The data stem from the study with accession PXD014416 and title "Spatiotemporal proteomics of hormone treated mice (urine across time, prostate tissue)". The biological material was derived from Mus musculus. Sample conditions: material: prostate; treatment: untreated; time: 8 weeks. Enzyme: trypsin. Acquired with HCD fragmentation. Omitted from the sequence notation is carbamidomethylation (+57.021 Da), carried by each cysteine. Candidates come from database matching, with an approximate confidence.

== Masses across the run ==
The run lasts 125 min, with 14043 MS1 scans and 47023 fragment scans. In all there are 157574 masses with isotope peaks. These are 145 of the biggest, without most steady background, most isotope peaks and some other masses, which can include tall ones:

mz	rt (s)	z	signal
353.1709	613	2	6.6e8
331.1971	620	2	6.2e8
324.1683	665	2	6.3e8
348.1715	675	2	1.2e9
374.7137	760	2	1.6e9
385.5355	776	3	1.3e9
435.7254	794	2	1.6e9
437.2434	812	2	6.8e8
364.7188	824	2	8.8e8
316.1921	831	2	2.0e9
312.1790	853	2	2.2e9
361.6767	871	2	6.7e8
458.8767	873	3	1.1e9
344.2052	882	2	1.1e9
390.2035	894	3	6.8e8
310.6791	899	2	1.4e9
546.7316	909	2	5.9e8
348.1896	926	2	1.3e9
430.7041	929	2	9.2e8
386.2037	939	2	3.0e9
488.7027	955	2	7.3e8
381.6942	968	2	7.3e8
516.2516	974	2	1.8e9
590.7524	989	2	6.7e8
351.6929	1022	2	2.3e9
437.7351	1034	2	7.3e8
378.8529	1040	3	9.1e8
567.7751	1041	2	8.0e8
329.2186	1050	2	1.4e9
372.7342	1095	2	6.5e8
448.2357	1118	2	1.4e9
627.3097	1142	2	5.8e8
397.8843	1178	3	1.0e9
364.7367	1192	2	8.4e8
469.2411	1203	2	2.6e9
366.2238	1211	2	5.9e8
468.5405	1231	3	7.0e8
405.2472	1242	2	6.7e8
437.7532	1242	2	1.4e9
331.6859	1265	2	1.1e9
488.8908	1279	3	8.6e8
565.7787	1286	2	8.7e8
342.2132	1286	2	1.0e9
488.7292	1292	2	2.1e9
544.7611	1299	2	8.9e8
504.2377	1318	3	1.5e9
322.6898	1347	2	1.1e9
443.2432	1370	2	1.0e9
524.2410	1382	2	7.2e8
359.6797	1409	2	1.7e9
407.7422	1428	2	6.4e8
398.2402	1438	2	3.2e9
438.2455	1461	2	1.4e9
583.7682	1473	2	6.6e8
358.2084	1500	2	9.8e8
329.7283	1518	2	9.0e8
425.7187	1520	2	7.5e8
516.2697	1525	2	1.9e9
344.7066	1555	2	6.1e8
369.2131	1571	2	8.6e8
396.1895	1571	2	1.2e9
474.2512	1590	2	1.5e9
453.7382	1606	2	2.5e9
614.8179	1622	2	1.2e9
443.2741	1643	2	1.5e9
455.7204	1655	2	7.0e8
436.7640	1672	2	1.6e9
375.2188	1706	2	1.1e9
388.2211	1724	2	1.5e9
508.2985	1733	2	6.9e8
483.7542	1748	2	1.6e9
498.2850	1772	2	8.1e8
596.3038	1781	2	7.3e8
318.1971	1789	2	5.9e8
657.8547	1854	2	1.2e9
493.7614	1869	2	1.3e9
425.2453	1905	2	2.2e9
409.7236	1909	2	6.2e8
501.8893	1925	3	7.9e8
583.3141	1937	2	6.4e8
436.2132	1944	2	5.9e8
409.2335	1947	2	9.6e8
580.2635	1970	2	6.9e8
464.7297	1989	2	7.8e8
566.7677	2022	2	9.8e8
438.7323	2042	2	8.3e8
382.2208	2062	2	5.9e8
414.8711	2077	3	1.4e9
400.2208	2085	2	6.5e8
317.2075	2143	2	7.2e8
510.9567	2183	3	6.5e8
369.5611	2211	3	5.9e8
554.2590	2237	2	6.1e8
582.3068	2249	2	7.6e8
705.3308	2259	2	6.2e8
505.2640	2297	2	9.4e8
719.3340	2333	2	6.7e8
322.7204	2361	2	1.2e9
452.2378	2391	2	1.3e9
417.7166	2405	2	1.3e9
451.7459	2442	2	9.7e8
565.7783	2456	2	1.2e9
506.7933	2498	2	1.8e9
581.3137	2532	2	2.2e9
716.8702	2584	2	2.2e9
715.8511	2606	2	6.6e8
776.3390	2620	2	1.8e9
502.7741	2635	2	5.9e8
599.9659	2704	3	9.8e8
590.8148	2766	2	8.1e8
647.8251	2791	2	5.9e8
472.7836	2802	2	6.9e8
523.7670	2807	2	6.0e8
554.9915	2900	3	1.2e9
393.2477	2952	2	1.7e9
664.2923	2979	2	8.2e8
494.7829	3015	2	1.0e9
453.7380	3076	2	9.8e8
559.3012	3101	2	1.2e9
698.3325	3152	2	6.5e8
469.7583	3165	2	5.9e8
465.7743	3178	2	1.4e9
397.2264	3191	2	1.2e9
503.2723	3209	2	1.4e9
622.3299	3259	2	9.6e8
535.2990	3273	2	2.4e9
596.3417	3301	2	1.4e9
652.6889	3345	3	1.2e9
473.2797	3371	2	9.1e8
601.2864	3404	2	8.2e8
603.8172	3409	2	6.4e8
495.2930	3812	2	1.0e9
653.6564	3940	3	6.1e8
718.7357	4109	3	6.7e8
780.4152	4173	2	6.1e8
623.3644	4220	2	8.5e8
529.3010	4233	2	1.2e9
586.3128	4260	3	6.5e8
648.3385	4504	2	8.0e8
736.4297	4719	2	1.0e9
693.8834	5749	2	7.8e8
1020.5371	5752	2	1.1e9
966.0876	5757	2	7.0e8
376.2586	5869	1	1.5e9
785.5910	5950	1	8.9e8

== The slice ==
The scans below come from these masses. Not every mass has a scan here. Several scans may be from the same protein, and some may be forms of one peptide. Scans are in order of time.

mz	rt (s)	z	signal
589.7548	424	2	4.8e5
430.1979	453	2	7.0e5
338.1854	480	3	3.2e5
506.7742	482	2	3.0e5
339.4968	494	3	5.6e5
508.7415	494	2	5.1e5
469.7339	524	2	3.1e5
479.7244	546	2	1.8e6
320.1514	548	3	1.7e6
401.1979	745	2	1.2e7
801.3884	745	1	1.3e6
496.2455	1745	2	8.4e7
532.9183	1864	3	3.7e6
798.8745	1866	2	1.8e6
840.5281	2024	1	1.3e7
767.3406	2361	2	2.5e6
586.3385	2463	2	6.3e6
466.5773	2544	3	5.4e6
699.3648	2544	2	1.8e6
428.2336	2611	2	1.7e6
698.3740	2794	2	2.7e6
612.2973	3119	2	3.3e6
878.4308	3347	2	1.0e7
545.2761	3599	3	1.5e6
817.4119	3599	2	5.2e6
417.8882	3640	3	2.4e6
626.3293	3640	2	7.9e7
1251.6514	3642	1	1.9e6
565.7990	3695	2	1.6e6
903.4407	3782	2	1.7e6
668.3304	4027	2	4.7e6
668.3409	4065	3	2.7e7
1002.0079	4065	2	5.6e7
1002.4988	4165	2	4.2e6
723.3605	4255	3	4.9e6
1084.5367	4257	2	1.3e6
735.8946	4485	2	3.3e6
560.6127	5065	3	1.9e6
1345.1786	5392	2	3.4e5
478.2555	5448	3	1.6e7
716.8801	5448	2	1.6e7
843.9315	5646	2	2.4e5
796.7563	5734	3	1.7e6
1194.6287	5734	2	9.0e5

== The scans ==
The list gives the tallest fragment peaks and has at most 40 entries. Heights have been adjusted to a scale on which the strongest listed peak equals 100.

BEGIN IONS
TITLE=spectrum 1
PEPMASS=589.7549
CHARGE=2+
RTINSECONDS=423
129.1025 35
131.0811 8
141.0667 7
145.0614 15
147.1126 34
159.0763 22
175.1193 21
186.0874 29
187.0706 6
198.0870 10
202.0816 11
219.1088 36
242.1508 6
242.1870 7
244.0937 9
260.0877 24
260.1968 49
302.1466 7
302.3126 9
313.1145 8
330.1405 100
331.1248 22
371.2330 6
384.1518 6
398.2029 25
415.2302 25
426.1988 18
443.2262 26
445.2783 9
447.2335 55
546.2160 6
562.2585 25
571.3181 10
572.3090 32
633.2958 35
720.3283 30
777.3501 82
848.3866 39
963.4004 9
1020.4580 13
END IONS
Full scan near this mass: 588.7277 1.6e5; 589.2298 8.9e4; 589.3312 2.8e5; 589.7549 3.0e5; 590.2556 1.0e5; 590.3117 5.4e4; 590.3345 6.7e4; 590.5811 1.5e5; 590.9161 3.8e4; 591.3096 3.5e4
Fragment assignments: 175.1193 y1, 447.2335 y4, 562.2585 y5, 633.2958 y6, 720.3283 y7, 777.3501 y8, 848.3866 y9, 159.0763 b2, 331.1248 b4, 546.2160 b7, 141.0667 b2-H2O, 198.0870 b3-H2O, 313.1145 b4-H2O, 384.1518 b5-H2O, 131.0811 a2, 145.0614 internal SG, 186.0874 internal GQ, 187.0706 internal DA, 244.0937 internal GDA, 260.0877 internal SGD
Suggested sequence: ASGDAGSADGQSR
How sure: high, 99%
Next best: nothing close
Source protein: Polymeric immunoglobulin receptor (Pigr, O70570)

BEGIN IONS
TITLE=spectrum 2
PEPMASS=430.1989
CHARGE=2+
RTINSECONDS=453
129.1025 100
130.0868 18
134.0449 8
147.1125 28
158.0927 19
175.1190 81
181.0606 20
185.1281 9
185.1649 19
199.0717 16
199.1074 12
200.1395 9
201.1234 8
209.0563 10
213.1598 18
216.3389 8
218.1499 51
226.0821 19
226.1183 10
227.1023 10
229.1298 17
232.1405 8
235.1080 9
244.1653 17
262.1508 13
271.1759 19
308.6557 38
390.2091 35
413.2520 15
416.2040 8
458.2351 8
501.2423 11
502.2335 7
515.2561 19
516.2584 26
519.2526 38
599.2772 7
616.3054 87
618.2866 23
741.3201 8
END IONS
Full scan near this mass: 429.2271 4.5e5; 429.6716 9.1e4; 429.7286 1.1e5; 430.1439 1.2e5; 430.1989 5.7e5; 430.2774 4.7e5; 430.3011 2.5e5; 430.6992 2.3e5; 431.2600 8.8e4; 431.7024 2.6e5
Fragment assignments: 175.1190 y1, 262.1508 y2, 390.2091 y3, 519.2526 y4, 616.3054 y5, 308.6557 y5²⁺, 158.0927 y1-NH3, 501.2423 y4-H2O, 599.2772 y5-NH3, 226.0821 b2-H2O, 199.1074 internal PE-CO, 227.1023 internal PE
Suggested sequence: ENPEQSR
How sure: high, 99%
Next best: nothing close
Source protein: Antithrombin-III (Serpinc1, P32261)

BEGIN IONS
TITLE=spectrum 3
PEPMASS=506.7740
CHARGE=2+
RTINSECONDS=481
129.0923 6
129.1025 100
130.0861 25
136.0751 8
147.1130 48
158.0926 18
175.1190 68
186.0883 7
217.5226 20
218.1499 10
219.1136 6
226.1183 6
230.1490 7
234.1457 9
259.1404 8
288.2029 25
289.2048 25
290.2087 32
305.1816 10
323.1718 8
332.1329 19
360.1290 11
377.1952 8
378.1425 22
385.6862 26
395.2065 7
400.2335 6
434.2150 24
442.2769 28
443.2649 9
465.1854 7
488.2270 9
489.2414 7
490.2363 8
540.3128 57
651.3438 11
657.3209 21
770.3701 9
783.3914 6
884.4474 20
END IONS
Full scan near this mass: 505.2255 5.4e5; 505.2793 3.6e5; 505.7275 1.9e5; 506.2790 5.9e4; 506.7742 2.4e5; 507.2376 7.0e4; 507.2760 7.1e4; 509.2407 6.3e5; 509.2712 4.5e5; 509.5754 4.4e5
Fragment assignments: 147.1130 y1, 218.1499 y2, 443.2649 y4, 540.3128 y5, 783.3914 y7, 884.4474 y8, 230.1490 b2, 129.1025 y1-H2O, 130.0861 y1-NH3, 651.3438 y6-NH3, 434.2150 y8-NH3²⁺, 323.1718 internal QPP
Suggested sequence: KTDQPPQAK
How sure: high, 99%
Next best: nothing close
Source protein: Heat shock 70 kDa protein 4 (Hspa4, Q61316)

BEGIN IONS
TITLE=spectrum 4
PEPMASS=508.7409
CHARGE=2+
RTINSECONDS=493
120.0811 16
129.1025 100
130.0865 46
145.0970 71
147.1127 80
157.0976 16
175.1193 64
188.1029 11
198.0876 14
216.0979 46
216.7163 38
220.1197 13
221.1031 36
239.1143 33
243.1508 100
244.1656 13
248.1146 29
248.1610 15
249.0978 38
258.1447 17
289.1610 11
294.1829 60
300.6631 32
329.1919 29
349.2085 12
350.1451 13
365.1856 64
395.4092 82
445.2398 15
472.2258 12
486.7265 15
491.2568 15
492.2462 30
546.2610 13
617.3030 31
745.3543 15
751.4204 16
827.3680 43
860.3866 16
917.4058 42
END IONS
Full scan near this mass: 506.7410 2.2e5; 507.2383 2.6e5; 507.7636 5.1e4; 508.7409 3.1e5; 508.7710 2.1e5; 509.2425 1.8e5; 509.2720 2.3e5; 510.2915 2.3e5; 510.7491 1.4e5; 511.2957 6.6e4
Fragment assignments: 175.1193 y1, 289.1610 y2, 546.2610 y4, 617.3030 y5, 745.3543 y6, 860.3866 y7, 917.4058 y8, 157.0976 b2, 129.1025 a2
Suggested sequence: VGDQAQENR
How sure: high, 99%
Next best: nothing close
Source protein: Polymeric immunoglobulin receptor (Pigr, O70570)

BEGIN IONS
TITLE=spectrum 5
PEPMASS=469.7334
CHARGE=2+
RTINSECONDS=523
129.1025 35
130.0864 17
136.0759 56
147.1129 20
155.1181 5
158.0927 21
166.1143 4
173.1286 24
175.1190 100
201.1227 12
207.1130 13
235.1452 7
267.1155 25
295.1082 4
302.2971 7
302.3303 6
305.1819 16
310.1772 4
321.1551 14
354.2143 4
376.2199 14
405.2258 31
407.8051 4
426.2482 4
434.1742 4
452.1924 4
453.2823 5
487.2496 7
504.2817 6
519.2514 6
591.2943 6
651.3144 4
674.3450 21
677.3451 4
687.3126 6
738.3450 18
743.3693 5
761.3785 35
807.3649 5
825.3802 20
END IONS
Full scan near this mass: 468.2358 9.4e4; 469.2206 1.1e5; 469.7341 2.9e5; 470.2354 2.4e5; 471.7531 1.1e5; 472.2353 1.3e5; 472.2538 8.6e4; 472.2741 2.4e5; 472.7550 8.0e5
Fragment assignments: 147.1129 y1, 305.1819 y3, 376.2199 y4, 504.2817 y5, 651.3144 y6, 738.3450 y7, 825.3802 y8, 201.1227 b2, 129.1025 y1-H2O, 130.0864 y1-NH3, 487.2496 y5-NH3, 674.3450 y7-CH4SO, 761.3785 y8-CH4SO, 807.3649 y8-H2O, 173.1286 a2, 434.1742 internal SM(ox)QA
Suggested sequence: LSSM(ox)QAGTK
How sure: high, 99%
Next best: nothing close
Source protein: Transcobalamin-2 (Tcn2, O88968)

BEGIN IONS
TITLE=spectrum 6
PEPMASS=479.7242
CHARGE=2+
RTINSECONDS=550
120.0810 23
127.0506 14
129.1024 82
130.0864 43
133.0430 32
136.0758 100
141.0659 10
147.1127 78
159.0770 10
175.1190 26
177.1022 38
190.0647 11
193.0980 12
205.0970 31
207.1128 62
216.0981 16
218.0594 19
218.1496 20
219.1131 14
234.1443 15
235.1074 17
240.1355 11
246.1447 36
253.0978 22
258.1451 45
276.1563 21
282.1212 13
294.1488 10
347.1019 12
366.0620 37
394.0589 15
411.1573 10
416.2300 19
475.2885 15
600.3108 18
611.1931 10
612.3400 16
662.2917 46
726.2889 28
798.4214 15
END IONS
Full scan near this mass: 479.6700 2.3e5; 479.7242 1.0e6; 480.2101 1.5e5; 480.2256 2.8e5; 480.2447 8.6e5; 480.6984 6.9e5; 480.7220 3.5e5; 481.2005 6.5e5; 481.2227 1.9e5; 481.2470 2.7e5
Fragment assignments: 147.1127 y1, 218.1496 y2, 612.3400 y6, 218.0594 b2, 347.1019 b3, 129.1024 y1-H2O, 130.0864 y1-NH3, 133.0430 a1, 190.0647 a2, 282.1212 internal SGH
Suggested sequence: CGESGHLAK
How sure: high, 99%
Next best: nothing close
Source protein: CCHC-type zinc finger nucleic acid binding protein (Cnbp, P53996)

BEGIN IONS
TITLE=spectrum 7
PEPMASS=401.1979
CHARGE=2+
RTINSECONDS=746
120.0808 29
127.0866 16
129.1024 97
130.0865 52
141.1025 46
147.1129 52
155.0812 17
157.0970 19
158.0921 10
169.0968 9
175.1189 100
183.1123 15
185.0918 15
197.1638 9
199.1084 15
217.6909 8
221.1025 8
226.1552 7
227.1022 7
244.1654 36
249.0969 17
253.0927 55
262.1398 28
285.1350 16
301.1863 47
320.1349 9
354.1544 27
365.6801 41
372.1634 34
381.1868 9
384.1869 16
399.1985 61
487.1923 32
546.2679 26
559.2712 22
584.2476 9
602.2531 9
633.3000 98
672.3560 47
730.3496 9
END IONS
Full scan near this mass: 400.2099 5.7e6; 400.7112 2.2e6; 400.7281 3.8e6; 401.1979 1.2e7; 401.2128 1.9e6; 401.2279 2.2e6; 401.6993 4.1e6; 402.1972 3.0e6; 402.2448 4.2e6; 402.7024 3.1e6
Fragment assignments: 147.1129 y1, 262.1398 y2, 399.1985 y3, 546.2679 y4, 633.3000 y5, 730.3496 y6, 365.6801 y6²⁺, 169.0968 b2, 129.1024 y1-H2O, 130.0865 y1-NH3, 381.1868 y3-H2O, 141.1025 a2, 487.1923 internal SFHD, 584.2476 internal PSFHD, 120.0808 F immonium
Suggested sequence: APSFHDK
How sure: high, 99%
Next best: nothing close
Source protein: Cytochrome c oxidase subunit 7B, mitochondrial (Cox7b, P56393)

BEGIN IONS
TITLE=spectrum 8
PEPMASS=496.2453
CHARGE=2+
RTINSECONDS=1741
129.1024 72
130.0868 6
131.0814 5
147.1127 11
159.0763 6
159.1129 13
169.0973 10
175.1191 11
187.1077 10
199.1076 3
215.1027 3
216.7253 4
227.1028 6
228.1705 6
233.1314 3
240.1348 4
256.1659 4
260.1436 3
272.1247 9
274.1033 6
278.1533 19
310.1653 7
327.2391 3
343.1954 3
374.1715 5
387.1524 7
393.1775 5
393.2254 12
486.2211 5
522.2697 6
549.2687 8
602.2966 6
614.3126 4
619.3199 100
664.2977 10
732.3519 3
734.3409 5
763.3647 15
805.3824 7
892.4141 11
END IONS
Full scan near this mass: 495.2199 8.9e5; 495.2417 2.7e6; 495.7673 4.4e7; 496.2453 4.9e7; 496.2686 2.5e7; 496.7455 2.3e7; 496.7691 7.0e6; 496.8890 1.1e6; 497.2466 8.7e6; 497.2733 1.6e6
Fragment assignments: 175.1191 y1, 393.2254 y3, 522.2697 y4, 619.3199 y5, 310.1653 y5²⁺, 734.3409 y6, 805.3824 y7, 892.4141 y8, 187.1077 b2, 602.2966 y5-NH3, 169.0973 b2-H2O, 240.1348 b3-H2O, 159.1129 a2, 131.0814 internal SA-CO, 159.0763 internal SA, 199.1076 internal PE-CO, 227.1028 internal PE, 274.1033 internal SAD, 374.1715 internal PEF
Suggested sequence: VSADPEFAR
How sure: high, 99%
Next best: nothing close
Source protein: Carbonyl reductase [NADPH] 2 (Cbr2, P08074)

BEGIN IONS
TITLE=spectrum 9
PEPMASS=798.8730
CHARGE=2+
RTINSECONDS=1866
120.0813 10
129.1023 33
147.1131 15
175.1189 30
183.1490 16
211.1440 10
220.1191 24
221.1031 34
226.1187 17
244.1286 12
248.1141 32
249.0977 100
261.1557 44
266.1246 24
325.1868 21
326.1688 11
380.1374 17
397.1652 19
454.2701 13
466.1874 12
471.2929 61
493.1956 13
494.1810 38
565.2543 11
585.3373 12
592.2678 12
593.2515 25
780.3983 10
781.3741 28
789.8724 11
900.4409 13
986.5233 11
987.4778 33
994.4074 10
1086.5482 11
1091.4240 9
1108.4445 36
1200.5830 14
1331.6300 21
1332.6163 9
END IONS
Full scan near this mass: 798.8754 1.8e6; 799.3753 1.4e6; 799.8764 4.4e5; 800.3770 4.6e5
Fragment assignments: 147.1131 y1, 261.1557 y2, 471.2929 y4, 585.3373 y5, 900.4409 y8, 987.4778 y9, 1086.5482 y10, 1200.5830 y11, 1331.6300 y12, 266.1246 b2, 397.1652 b3, 129.1023 y1-H2O, 244.1286 y2-NH3, 454.2701 y4-NH3, 248.1141 b2-H2O, 249.0977 b2-NH3, 380.1374 b3-NH3, 493.1956 b4-H2O, 494.1810 b4-NH3, 592.2678 b5-H2O, 593.2515 b5-NH3, 994.4074 b9-H2O, 1108.4445 b10-H2O, 789.8724 precursor-H2O²⁺, 183.1490 internal PL-CO, 211.1440 internal PL, 325.1868 internal NPL
Suggested sequence: QHMNVSGEENPLNK
How sure: high, 99%
Next best: nothing close
Source protein: Aminopeptidase B (Rnpep, Q8VCT3)

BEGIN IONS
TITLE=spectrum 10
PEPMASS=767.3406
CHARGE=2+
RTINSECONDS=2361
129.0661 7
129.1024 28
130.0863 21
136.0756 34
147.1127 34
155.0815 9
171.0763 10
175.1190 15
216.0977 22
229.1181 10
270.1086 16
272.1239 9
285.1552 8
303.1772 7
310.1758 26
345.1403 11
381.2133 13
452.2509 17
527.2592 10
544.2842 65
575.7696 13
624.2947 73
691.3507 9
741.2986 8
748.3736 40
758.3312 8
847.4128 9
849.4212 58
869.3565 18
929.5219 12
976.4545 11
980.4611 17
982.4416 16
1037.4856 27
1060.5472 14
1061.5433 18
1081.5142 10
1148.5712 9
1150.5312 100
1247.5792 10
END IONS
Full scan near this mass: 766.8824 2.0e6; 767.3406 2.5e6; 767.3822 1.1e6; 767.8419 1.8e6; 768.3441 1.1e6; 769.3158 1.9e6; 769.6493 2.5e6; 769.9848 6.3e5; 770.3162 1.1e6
Fragment assignments: none
Suggested sequence: not identified
Several fragments fit a peptide of similar m/z: TNEQMHQLVAAYK (2+), giving 147.1127 y1, 216.0977 b2, 310.1758 y2, 345.1403 b3, 381.2133 y3, 452.2509 y4, 741.2986 b6, 869.3565 b7, 929.5219 y8, 982.4416 b8, 1081.5142 b9

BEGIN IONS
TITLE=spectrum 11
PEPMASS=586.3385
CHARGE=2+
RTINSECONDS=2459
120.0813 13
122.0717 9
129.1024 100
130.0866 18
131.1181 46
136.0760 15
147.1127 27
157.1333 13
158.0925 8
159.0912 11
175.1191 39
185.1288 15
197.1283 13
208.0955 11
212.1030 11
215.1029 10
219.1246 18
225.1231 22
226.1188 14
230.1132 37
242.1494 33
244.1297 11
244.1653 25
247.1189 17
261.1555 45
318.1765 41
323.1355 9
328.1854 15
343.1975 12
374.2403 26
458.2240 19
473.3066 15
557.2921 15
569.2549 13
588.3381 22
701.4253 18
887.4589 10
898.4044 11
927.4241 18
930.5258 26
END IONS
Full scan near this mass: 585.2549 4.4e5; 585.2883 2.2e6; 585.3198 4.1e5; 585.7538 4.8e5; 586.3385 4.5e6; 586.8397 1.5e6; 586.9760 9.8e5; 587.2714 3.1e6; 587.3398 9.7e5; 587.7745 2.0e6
Fragment assignments: 147.1127 y1, 261.1555 y2, 374.2403 y3, 473.3066 y4, 588.3381 y5, 701.4253 y6, 930.5258 y8, 242.1494 b2, 343.1975 b3, 129.1024 y1-H2O, 130.0866 y1-NH3, 244.1297 y2-NH3, 225.1231 b2-NH3, 328.1854 internal IDV, 458.2240 internal TQID
Suggested sequence: IQTQIDVINK
How sure: high, 99%
Next best: nothing close
Source protein: a variant or close relative of Plasma membrane calcium-transporting ATPase 1 (Atp2b1, G5E829)

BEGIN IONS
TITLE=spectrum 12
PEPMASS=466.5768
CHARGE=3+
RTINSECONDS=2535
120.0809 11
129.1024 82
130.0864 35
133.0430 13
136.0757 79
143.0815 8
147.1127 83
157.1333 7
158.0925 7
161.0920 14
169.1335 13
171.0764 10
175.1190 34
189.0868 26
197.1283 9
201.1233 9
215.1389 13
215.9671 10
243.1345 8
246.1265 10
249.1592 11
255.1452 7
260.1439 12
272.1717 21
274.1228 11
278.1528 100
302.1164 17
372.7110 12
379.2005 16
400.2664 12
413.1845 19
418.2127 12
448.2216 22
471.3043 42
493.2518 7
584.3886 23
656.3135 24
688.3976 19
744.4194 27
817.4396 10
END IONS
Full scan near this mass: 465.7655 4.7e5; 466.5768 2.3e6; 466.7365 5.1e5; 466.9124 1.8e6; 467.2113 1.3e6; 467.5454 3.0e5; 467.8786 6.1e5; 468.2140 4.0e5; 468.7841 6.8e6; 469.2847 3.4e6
Fragment assignments: 175.1190 y1, 272.1717 y2, 400.2664 y3, 471.3043 y4, 584.3886 y5, 744.4194 y6, 372.7110 y6²⁺, 158.0925 y1-NH3, 255.1452 y2-NH3, 133.0430 C(cam) immonium
Suggested sequence: NPVDDICIAKPR
How sure: high, 99%
Next best: nothing close
Source protein: Antithrombin-III (Serpinc1, P32261)

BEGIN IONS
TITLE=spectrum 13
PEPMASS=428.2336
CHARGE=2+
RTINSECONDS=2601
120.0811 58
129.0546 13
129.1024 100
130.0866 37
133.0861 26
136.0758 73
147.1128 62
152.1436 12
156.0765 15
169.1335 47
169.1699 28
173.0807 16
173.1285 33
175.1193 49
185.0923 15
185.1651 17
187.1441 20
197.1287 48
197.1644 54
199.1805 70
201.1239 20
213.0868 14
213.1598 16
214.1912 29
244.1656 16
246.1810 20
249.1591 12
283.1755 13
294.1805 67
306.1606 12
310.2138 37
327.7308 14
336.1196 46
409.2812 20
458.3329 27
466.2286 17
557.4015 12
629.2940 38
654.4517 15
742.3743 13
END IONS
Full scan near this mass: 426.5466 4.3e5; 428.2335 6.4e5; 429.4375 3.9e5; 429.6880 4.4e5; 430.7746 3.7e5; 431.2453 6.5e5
Fragment assignments: 147.1128 y1, 294.1805 y2, 466.2286 y4, 629.2940 y5, 742.3743 y6, 129.1024 y1-H2O, 130.0866 y1-NH3, 199.1805 a2, 336.1196 internal YGD, 120.0811 F immonium, 136.0758 Y immonium
Suggested sequence: ILYGDFK
How sure: high, 99%
Next best: nothing close
Source protein: Myosin-8 (Myh8, P13542) (or a close relative)

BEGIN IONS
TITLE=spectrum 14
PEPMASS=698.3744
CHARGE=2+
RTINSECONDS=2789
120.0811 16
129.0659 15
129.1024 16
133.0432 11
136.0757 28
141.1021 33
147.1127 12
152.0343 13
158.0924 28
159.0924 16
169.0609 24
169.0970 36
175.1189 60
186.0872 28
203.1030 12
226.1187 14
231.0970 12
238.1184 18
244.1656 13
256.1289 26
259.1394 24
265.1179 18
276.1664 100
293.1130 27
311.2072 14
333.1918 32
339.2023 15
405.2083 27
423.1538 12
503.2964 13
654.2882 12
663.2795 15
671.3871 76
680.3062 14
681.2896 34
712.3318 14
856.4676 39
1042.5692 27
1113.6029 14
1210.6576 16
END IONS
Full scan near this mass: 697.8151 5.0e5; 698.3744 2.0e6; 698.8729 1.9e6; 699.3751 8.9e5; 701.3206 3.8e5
Fragment assignments: 147.1127 y1, 333.1918 y2, 503.2964 y4, 671.3871 y6, 856.4676 y8, 1042.5692 y10, 1113.6029 y11, 1210.6576 y12, 186.0872 b2, 129.1024 y1-H2O, 169.0609 b2-NH3, 158.0924 a2, 226.1187 internal PAG, 238.1184 internal PAS-H2O, 256.1289 internal PAS, 339.2023 internal PAGI, 159.0924 W immonium
Suggested sequence: GQPASVGQPAGIWK
How sure: high, 99%
Next best: nothing close
Source protein: Dol-P-Man:Man(5)GlcNAc(2)-PP-Dol alpha-1,3-mannosyltransferase (Alg3, Q8K2A8)

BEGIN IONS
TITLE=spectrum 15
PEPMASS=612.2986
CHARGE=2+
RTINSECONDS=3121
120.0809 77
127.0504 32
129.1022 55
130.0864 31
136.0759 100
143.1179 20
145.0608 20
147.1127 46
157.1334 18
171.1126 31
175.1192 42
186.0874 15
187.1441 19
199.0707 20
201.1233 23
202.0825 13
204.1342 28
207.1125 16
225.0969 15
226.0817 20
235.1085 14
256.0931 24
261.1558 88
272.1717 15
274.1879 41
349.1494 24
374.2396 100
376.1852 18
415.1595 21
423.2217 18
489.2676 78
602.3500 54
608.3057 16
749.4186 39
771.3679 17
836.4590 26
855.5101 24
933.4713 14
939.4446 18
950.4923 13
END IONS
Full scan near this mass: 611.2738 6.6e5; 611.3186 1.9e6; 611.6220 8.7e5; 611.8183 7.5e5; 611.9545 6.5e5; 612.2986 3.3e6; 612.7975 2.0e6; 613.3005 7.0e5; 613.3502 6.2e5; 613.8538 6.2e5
Fragment assignments: 147.1127 y1, 204.1342 y2, 261.1558 y3, 374.2396 y4, 489.2676 y5, 602.3500 y6, 749.4186 y7, 836.4590 y8, 950.4923 y9, 145.0608 b2, 129.1022 y1-H2O, 130.0864 y1-NH3, 933.4713 y9-NH3, 127.0504 b2-H2O, 256.0931 b3-H2O, 143.1179 internal LG-CO, 171.1126 internal LG, 202.0825 internal NS, 207.1125 internal SF-CO, 235.1085 internal SF, 349.1494 internal NSF, 376.1852 internal FID, 120.0809 F immonium
Suggested sequence: GSENSFIDLGGK
How sure: high, 99%
Next best: nothing close
Source protein: Fibrinogen-like protein 1 (Fgl1, Q71KU9)

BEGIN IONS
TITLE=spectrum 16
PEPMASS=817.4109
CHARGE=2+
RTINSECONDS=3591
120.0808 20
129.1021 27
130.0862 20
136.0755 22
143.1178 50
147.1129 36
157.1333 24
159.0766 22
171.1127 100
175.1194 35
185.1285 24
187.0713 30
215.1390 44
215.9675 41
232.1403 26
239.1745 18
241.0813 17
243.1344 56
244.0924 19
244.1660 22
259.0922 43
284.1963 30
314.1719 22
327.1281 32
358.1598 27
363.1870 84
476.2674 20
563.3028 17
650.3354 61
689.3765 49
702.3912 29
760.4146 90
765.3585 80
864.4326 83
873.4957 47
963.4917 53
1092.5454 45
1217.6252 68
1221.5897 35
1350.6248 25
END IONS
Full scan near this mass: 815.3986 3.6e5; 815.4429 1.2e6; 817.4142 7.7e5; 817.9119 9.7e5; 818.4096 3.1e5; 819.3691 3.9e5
Fragment assignments: 147.1129 y1, 363.1870 y3, 476.2674 y4, 563.3028 y5, 650.3354 y6, 765.3585 y7, 864.4326 y8, 963.4917 y9, 1092.5454 y10, 1221.5897 y11, 1350.6248 y12, 171.1127 b2, 284.1963 b3, 129.1021 y1-H2O, 130.0862 y1-NH3, 143.1178 a2, 157.1333 internal AL-CO, 185.1285 internal AL, 215.1390 internal LE-CO, 241.0813 internal EE-H2O, 243.1344 internal LE, 259.0922 internal EE, 314.1719 internal ALE, 358.1598 internal EEV
Suggested sequence: VALEEEVVDSSISEK
How sure: high, 99%
Next best: nothing close
Source protein: Polymeric immunoglobulin receptor (Pigr, O70570)

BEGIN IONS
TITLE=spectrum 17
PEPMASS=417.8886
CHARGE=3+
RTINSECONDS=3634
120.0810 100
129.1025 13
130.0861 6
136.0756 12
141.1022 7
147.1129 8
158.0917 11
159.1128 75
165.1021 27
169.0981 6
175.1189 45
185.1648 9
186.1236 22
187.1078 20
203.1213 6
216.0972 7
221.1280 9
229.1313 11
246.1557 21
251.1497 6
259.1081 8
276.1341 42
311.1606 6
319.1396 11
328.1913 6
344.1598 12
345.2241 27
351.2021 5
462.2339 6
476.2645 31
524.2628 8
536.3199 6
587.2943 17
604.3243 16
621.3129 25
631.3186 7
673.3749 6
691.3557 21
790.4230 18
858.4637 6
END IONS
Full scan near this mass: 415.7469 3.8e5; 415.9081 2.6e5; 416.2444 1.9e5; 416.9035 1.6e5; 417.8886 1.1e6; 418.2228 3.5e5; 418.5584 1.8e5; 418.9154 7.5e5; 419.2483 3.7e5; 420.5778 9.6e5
Fragment assignments: 175.1189 y1, 246.1557 y2, 345.2241 y3, 476.2645 y4, 604.3243 y5, 691.3557 y6, 790.4230 y7, 187.1078 b2, 462.2339 b4, 158.0917 y1-NH3, 229.1313 y2-NH3, 587.2943 y5-NH3, 169.0981 b2-H2O, 159.1128 a2, 216.0972 internal SQ, 276.1341 internal FQ, 120.0810 F immonium
Suggested sequence: SVFQVSQMVAR
How sure: high, 99%
Next best: nothing close
Source protein: Carbonyl reductase [NADPH] 2 (Cbr2, P08074)

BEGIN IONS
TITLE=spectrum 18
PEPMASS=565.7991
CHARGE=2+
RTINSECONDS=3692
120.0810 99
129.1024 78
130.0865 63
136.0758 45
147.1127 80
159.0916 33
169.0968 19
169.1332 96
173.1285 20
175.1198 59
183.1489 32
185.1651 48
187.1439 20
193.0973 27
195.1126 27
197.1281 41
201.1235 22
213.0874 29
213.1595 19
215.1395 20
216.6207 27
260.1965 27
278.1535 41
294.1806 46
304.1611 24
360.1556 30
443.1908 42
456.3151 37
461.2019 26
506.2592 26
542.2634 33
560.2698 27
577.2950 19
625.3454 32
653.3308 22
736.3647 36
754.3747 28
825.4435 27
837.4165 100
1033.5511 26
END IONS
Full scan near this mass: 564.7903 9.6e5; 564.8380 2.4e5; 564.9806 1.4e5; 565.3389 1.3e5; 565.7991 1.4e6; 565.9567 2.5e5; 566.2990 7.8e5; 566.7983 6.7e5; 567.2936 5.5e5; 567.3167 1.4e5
Fragment assignments: 147.1127 y1, 278.1535 y2, 625.3454 y5, 837.4165 y7, 195.1126 b2, 294.1806 b3, 506.2592 b5, 653.3308 b6, 754.3747 b7, 129.1024 y1-H2O, 130.0865 y1-NH3, 736.3647 b7-H2O, 169.1332 internal PV-CO, 173.1285 internal TV-CO, 197.1281 internal PV, 201.1235 internal TV, 213.0874 internal PD, 360.1556 internal PDF, 461.2019 internal PDFT, 560.2698 internal PDFTV, 120.0810 F immonium
Suggested sequence: PPVPDFTVMK
How sure: high, 99%
Next best: nothing close
Source protein: Mannose-6-phosphate isomerase (Mpi, Q924M7)

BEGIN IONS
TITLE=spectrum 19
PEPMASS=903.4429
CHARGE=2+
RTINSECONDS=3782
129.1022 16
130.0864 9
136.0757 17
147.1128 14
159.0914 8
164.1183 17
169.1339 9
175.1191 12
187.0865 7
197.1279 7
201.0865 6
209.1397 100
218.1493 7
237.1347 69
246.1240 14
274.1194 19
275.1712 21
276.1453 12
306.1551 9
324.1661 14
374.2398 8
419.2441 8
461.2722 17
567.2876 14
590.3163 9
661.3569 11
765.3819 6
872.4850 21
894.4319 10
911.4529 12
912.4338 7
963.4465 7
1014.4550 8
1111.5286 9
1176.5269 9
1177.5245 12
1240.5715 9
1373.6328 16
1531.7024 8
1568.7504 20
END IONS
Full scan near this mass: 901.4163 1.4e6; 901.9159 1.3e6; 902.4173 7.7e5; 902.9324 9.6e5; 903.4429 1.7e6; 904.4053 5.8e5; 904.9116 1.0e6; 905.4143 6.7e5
Fragment assignments: none
Suggested sequence: no reliable match
Several fragments fit a peptide of similar m/z: HVSIQEAESYAESVGAK (2+), giving 147.1128 y1, 218.1493 y2, 237.1347 b2, 275.1712 y3, 324.1661 b3, 374.2398 y4, 461.2722 y5, 590.3163 y6, 894.4319 b8, 911.4529 y9, 1111.5286 y11, 1240.5715 y12, 1568.7504 y15

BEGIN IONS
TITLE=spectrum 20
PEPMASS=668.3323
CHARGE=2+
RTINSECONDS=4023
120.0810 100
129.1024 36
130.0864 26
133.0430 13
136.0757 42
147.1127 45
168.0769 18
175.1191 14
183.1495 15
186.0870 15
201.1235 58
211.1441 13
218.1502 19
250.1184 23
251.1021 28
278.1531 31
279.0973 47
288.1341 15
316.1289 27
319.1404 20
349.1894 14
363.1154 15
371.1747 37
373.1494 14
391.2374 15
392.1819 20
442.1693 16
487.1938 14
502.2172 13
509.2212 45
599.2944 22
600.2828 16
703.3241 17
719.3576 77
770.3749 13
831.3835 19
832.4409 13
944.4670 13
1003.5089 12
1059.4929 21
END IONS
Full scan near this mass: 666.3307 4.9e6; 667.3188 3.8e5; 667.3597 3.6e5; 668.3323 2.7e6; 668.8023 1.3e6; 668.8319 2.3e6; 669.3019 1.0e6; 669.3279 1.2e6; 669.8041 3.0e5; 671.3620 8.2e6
Fragment assignments: 147.1127 y1, 218.1502 y2, 349.1894 y3, 509.2212 y4, 719.3576 y6, 832.4409 y7, 1003.5089 y9, 186.0870 b2, 129.1024 y1-H2O, 130.0864 y1-NH3, 201.1235 y2-NH3, 168.0769 b2-H2O, 316.1289 b3-NH3, 373.1494 b4-NH3, 487.1938 b5-NH3, 599.2944 b6-H2O, 600.2828 b6-NH3, 183.1495 internal LP-CO, 211.1441 internal LP, 319.1404 internal FGN, 363.1154 internal CMA, 371.1747 internal PIC, 502.2172 internal PICM, 120.0810 F immonium, 133.0430 C(cam) immonium
Suggested sequence: QGFGNLPICMAK
How sure: high, 99%
Next best: nothing close
Source protein: C-1-tetrahydrofolate synthase, cytoplasmic (Mthfd1, Q922D8) (or a close relative)

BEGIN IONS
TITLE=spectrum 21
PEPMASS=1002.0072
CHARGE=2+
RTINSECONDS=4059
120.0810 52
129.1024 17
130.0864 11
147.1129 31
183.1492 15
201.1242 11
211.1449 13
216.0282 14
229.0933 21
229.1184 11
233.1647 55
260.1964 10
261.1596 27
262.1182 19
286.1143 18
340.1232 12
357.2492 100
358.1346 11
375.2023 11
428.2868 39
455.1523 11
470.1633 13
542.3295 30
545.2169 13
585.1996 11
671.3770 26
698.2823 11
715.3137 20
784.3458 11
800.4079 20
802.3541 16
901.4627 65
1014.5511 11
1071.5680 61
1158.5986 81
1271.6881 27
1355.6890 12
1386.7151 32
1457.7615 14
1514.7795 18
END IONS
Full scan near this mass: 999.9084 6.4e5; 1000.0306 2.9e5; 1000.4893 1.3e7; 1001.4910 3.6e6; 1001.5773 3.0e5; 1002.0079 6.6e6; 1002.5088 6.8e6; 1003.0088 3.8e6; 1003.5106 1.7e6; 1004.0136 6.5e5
Fragment assignments: 147.1129 y1, 260.1964 y2, 357.2492 y3, 428.2868 y4, 542.3295 y5, 671.3770 y6, 800.4079 y7, 901.4627 y8, 1014.5511 y9, 1071.5680 y10, 1158.5986 y11, 1271.6881 y12, 1386.7151 y13, 1457.7615 y14, 1514.7795 y15, 261.1596 b2, 375.2023 b3, 129.1024 y1-H2O, 130.0864 y1-NH3, 233.1647 a2, 183.1492 internal PL-CO, 201.1242 internal LS, 211.1449 internal PL, 229.0933 internal NN, 229.1184 internal DL, 262.1182 internal FN, 286.1143 internal NNG, 358.1346 internal NGAD, 120.0810 F immonium
Suggested sequence: IFNNGADLSGITEENAPLK
How sure: high, 99%
Next best: nothing close
Source protein: Alpha-1-antitrypsin 1-1 (Serpina1a, P07758) (or a close relative)

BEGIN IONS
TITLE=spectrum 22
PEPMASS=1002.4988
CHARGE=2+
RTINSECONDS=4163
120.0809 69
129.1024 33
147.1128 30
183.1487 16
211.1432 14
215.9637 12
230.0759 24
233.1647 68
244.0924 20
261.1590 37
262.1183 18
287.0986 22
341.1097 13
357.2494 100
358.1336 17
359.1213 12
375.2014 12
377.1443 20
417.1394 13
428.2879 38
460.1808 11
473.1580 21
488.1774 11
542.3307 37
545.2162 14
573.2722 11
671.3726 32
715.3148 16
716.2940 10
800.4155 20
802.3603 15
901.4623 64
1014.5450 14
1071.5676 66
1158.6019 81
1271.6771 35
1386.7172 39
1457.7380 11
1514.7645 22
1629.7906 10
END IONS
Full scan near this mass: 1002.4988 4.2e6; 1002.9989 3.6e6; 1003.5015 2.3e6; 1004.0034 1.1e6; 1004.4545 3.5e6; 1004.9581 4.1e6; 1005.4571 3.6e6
Compared with scan 21, the neutral mass is about 0.98 Da heavier. Shared peaks include scan 21's y8, y9, y10, y11, y12, y13, y14 and y15.
Fragment assignments: 147.1128 y1, 357.2494 y3, 428.2879 y4, 542.3307 y5, 671.3726 y6, 800.4155 y7, 901.4623 y8, 1014.5450 y9, 1071.5676 y10, 1158.6019 y11, 1271.6771 y12, 1386.7172 y13, 1457.7380 y14, 1514.7645 y15, 1629.7906 y16, 261.1590 b2, 375.2014 b3, 129.1024 y1-H2O, 715.3148 b7-H2O, 716.2940 b7-NH3, 233.1647 a2, 183.1487 internal PL-CO, 211.1432 internal PL, 230.0759 internal NN(deam), 244.0924 internal EN, 262.1183 internal FN, 287.0986 internal NN(deam)G, 358.1336 internal NN(deam)GA, 359.1213 internal N(deam)GAD, 377.1443 internal FNN(deam), 120.0809 F immonium
Suggested sequence: IFNN(deam)GADLSGITEENAPLK
How sure: high, 99%
Next best: nothing close
Source protein: Alpha-1-antitrypsin 1-1 (Serpina1a, P07758) (or a close relative)

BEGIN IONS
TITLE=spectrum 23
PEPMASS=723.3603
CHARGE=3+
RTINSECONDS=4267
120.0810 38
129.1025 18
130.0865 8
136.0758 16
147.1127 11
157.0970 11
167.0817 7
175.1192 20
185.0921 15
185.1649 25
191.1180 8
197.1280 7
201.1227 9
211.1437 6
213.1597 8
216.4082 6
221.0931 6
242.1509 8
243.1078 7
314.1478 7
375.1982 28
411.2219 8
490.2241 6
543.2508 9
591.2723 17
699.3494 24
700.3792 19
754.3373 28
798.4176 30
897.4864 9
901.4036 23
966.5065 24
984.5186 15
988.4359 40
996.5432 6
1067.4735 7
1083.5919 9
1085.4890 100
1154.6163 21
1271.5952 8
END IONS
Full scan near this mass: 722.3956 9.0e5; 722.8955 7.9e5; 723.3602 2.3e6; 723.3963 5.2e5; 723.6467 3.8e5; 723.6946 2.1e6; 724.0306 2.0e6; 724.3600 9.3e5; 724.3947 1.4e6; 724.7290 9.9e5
Fragment assignments: 175.1192 y1, 375.1982 y3, 490.2241 y4, 591.2723 y5, 754.3373 y6, 901.4036 y7, 988.4359 y8, 1085.4890 y9, 543.2508 y9²⁺, 1271.5952 y11, 699.3494 b6, 798.4176 b7, 897.4864 b8, 984.5186 b9, 1083.5919 b10, 1067.4735 y9-H2O, 966.5065 b9-H2O, 157.0970 internal PS-CO, 167.0817 internal PS-H2O, 185.0921 internal PS, 197.1280 internal PV, 411.2219 internal PVVD, 120.0810 F immonium, 136.0758 Y immonium
Suggested sequence: KPVVDCVVSVPSFYTDAER
How sure: high, 99%
Next best: nothing close
Source protein: Heat shock 70 kDa protein 4 (Hspa4, Q61316)

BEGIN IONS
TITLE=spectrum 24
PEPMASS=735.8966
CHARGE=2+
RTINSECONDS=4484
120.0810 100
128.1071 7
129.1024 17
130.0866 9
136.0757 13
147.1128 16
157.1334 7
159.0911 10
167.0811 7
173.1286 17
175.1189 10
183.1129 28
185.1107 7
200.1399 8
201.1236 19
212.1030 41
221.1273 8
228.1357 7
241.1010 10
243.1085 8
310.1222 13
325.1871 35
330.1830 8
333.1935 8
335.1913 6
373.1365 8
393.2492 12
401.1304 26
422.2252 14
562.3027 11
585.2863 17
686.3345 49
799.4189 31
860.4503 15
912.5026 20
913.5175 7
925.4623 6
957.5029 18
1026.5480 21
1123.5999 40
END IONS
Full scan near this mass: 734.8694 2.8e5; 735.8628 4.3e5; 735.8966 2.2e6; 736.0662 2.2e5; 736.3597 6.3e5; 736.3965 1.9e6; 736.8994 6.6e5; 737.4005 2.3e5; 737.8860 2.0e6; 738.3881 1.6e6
Fragment assignments: 147.1128 y1, 335.1913 y3, 422.2252 y4, 585.2863 y5, 686.3345 y6, 799.4189 y7, 912.5026 y8, 1026.5480 y9, 1123.5999 y10, 562.3027 y10²⁺, 201.1236 b2, 129.1024 y1-H2O, 130.0866 y1-NH3, 183.1129 b2-H2O, 330.1830 b3-H2O, 173.1286 a2, 200.1399 internal NL-CO, 212.1030 internal PN, 228.1357 internal NL, 325.1871 internal PNL, 120.0810 F immonium, 136.0757 Y immonium
Suggested sequence: VTFPNLITYSSTK
How sure: high, 99%
Next best: nothing close
Source protein: Carbonyl reductase [NADPH] 2 (Cbr2, P08074)

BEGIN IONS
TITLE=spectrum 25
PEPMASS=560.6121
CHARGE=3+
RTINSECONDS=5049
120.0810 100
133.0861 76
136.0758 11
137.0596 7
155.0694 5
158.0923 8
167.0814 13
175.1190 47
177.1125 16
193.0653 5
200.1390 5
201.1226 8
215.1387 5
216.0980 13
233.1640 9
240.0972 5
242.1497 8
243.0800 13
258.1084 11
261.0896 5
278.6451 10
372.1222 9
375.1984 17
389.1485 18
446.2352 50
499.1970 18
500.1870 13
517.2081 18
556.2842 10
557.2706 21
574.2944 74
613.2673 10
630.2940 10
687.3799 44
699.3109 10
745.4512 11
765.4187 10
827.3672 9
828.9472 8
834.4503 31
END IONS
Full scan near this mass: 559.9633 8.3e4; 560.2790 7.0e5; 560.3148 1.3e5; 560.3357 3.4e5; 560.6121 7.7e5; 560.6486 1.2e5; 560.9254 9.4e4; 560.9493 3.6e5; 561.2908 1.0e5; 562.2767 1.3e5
Fragment assignments: none
Suggested sequence: unknown

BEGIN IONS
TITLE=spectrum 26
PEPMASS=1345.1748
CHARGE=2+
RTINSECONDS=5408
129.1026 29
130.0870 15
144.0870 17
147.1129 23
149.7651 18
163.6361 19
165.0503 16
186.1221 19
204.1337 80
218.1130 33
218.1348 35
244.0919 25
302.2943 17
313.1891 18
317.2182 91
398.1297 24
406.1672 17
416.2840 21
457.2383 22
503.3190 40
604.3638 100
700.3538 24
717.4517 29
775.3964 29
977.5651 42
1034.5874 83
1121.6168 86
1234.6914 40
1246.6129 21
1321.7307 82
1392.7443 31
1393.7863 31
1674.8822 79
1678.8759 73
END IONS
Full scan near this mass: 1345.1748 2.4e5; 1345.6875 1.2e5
Fragment assignments: 147.1129 y1, 204.1337 y2, 317.2182 y3, 416.2840 y4, 503.3190 y5, 604.3638 y6, 717.4517 y7, 977.5651 y9, 1034.5874 y10, 1121.6168 y11, 1234.6914 y12, 1321.7307 y13, 1678.8759 y17, 313.1891 b3, 129.1026 y1-H2O, 130.0870 y1-NH3, 186.1221 y2-H2O, 244.0919 internal QD
Suggested sequence: LAQDGGGFTYGTQASLSGPYLTSVLGK with an M+1 precursor
How sure: fairly high, 95%
Next best: nothing close
Source protein: Transcobalamin-2 (Tcn2, O88968)

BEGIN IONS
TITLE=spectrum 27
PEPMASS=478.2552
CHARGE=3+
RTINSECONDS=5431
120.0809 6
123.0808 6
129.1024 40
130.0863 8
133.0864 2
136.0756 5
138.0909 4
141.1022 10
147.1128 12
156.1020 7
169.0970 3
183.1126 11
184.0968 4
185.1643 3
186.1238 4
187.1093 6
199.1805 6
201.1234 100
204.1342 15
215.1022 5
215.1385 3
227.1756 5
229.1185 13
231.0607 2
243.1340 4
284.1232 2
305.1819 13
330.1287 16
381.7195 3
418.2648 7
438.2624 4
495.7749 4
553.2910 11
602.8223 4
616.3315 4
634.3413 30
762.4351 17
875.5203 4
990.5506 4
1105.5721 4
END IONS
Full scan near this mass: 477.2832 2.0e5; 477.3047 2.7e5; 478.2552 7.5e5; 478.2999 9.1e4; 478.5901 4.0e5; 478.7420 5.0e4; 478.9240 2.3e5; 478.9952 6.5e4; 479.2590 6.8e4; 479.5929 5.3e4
Fragment assignments: 147.1128 y1, 204.1342 y2, 305.1819 y3, 418.2648 y4, 634.3413 y6, 762.4351 y7, 381.7195 y7²⁺, 875.5203 y8, 438.2624 y8²⁺, 990.5506 y9, 495.7749 y9²⁺, 1105.5721 y10, 553.2910 y10²⁺, 602.8223 y11²⁺, 229.1185 b2, 129.1024 y1-H2O, 130.0863 y1-NH3, 186.1238 y2-H2O, 187.1093 y2-NH3, 616.3315 y6-H2O, 201.1234 a2, 215.1022 internal VD, 215.1385 internal LT, 231.0607 internal DD, 243.1340 internal EL, 330.1287 internal VDD
Suggested sequence: DLVDDLKSELTGK
How sure: high, 99%
Next best: nothing close
Source protein: Annexin A5 (Anxa5, P48036)

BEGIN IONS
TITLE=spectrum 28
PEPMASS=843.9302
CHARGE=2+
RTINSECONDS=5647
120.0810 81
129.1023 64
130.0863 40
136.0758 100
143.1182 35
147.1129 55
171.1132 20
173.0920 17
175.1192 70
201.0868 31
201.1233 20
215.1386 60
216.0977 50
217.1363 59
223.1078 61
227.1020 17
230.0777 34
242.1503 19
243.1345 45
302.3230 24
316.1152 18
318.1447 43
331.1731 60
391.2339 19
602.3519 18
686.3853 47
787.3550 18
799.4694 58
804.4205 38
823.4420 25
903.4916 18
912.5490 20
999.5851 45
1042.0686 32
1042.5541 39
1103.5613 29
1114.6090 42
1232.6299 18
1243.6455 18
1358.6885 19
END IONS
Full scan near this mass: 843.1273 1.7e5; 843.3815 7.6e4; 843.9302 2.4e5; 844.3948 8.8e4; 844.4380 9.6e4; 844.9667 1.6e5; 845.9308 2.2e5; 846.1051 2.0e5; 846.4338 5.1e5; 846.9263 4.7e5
Fragment assignments: 175.1192 y1, 686.3853 y6, 799.4694 y7, 912.5490 y8, 999.5851 y9, 1114.6090 y10, 1243.6455 y11, 1358.6885 y12, 171.1132 b2, 143.1182 a2
Suggested sequence: GLGTDEDSILN(-nh3)LLTSR
How sure: medium, 70%
Next best: none of these [very low, 30%]
Source protein: Annexin A5 (Anxa5, P48036), if the peptide is right

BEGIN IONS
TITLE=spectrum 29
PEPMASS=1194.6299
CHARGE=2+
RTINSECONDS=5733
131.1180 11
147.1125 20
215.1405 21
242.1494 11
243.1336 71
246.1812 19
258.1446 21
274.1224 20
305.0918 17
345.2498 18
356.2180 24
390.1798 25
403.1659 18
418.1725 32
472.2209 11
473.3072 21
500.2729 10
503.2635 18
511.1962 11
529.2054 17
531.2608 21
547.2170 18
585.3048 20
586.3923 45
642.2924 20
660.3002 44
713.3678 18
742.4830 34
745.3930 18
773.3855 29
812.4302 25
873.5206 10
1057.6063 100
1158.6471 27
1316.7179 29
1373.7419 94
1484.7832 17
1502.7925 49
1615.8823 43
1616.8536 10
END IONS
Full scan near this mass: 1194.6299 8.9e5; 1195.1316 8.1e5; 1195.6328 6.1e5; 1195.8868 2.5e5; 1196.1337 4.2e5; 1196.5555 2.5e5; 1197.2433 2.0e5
Fragment assignments: 147.1125 y1, 246.1812 y2, 345.2498 y3, 473.3072 y4, 586.3923 y5, 742.4830 y7, 873.5206 y8, 1057.6063 y10, 1158.6471 y11, 1316.7179 y13, 1373.7419 y14, 1502.7925 y15, 1615.8823 y16, 243.1336 b2, 356.2180 b3, 660.3002 b6, 773.3855 b7, 1484.7832 y15-H2O, 642.2924 b6-H2O, 215.1405 a2, 745.3930 a7, 242.1494 internal LQ, 258.1446 internal SGL, 274.1224 internal LC, 305.0918 internal CSG, 403.1659 internal ELC, 418.1725 internal LCSG, 472.2209 internal PSMGV, 585.3048 internal PSMGVL
Suggested sequence: IELCSGLLEGGTTPSMGVLQVVK
How sure: high, 99%
Next best: nothing close
Source protein: Copper homeostasis protein cutC homolog (Cutc, Q9D8X1)

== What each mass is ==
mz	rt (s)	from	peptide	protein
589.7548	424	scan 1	ASGDAGSADGQSR	Pigr
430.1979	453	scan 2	ENPEQSR	Serpinc1
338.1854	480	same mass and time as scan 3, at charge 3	KTDQPPQAK	Hspa4
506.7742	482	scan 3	KTDQPPQAK	Hspa4
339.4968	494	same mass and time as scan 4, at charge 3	VGDQAQENR	Pigr
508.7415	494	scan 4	VGDQAQENR	Pigr
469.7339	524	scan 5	LSSM(ox)QAGTK	Tcn2
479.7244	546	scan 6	CGESGHLAK	Cnbp
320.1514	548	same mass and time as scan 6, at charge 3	CGESGHLAK	Cnbp
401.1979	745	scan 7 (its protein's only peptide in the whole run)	APSFHDK	Cox7b (rests on one peptide)
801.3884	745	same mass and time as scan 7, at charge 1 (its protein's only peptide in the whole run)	APSFHDK	Cox7b (rests on one peptide)
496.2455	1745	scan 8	VSADPEFAR	Cbr2
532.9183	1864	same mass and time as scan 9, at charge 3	QHMNVSGEENPLNK	Rnpep
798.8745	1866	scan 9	QHMNVSGEENPLNK	Rnpep
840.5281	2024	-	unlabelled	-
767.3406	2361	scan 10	unlabelled	-
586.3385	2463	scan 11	IQTQIDVINK	a variant or close relative of Atp2b1
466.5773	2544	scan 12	NPVDDICIAKPR	Serpinc1
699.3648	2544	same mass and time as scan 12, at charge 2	NPVDDICIAKPR	Serpinc1
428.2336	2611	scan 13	ILYGDFK	Myh8 (or a close relative)
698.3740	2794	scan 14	GQPASVGQPAGIWK	Alg3
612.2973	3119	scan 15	GSENSFIDLGGK	Fgl1
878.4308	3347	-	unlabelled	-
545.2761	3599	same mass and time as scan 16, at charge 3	VALEEEVVDSSISEK	Pigr
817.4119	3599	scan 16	VALEEEVVDSSISEK	Pigr
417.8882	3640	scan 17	SVFQVSQMVAR	Cbr2
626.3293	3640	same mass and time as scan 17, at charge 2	SVFQVSQMVAR	Cbr2
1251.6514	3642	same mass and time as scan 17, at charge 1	SVFQVSQMVAR	Cbr2
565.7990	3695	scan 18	PPVPDFTVMK	Mpi
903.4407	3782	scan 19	unlabelled	-
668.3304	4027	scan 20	QGFGNLPICMAK	Mthfd1 (or a close relative)
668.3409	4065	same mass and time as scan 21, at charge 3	IFNNGADLSGITEENAPLK	Serpina1a (or a close relative)
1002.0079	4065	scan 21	IFNNGADLSGITEENAPLK	Serpina1a (or a close relative)
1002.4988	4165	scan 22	IFNN(deam)GADLSGITEENAPLK	Serpina1a (or a close relative)
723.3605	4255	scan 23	KPVVDCVVSVPSFYTDAER	Hspa4
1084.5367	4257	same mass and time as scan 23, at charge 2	KPVVDCVVSVPSFYTDAER	Hspa4
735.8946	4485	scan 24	VTFPNLITYSSTK	Cbr2
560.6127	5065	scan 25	unlabelled	-
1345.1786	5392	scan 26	LAQDGGGFTYGTQASLSGPYLTSVLGK with an M+1 precursor	Tcn2
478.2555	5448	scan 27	DLVDDLKSELTGK	Anxa5
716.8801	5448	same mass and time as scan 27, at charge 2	DLVDDLKSELTGK	Anxa5
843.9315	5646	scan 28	GLGTDEDSILN(-nh3)LLTSR (uncertain)	Anxa5, if the peptide is right
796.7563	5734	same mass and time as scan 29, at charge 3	IELCSGLLEGGTTPSMGVLQVVK	Cutc
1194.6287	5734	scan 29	IELCSGLLEGGTTPSMGVLQVVK	Cutc

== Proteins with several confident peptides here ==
- Scans 1, 4 and 16: 3 peptides of Polymeric immunoglobulin receptor (Pigr, O70570). These scans cover residues 585-599 and 619-640 of its 771 residues.
- Scans 2 and 12: 2 peptides of Antithrombin-III (Serpinc1, P32261). These scans cover residues 35-46 and 210-216 of its 465 residues.
- Scans 3 and 23: 2 peptides of Heat shock 70 kDa protein 4 (Hspa4, Q61316). These scans cover residues 135-153 and 562-570 of its 841 residues.
- Scans 5 and 26: 2 peptides of Transcobalamin-2 (Tcn2, O88968). These scans cover residues 60-68 and 364-390 of its 430 residues.
- Scans 8, 17 and 24: 3 peptides of Carbonyl reductase [NADPH] 2 (Cbr2, P08074). These scans cover residues 110-120, 141-153 and 190-198 of its 244 residues.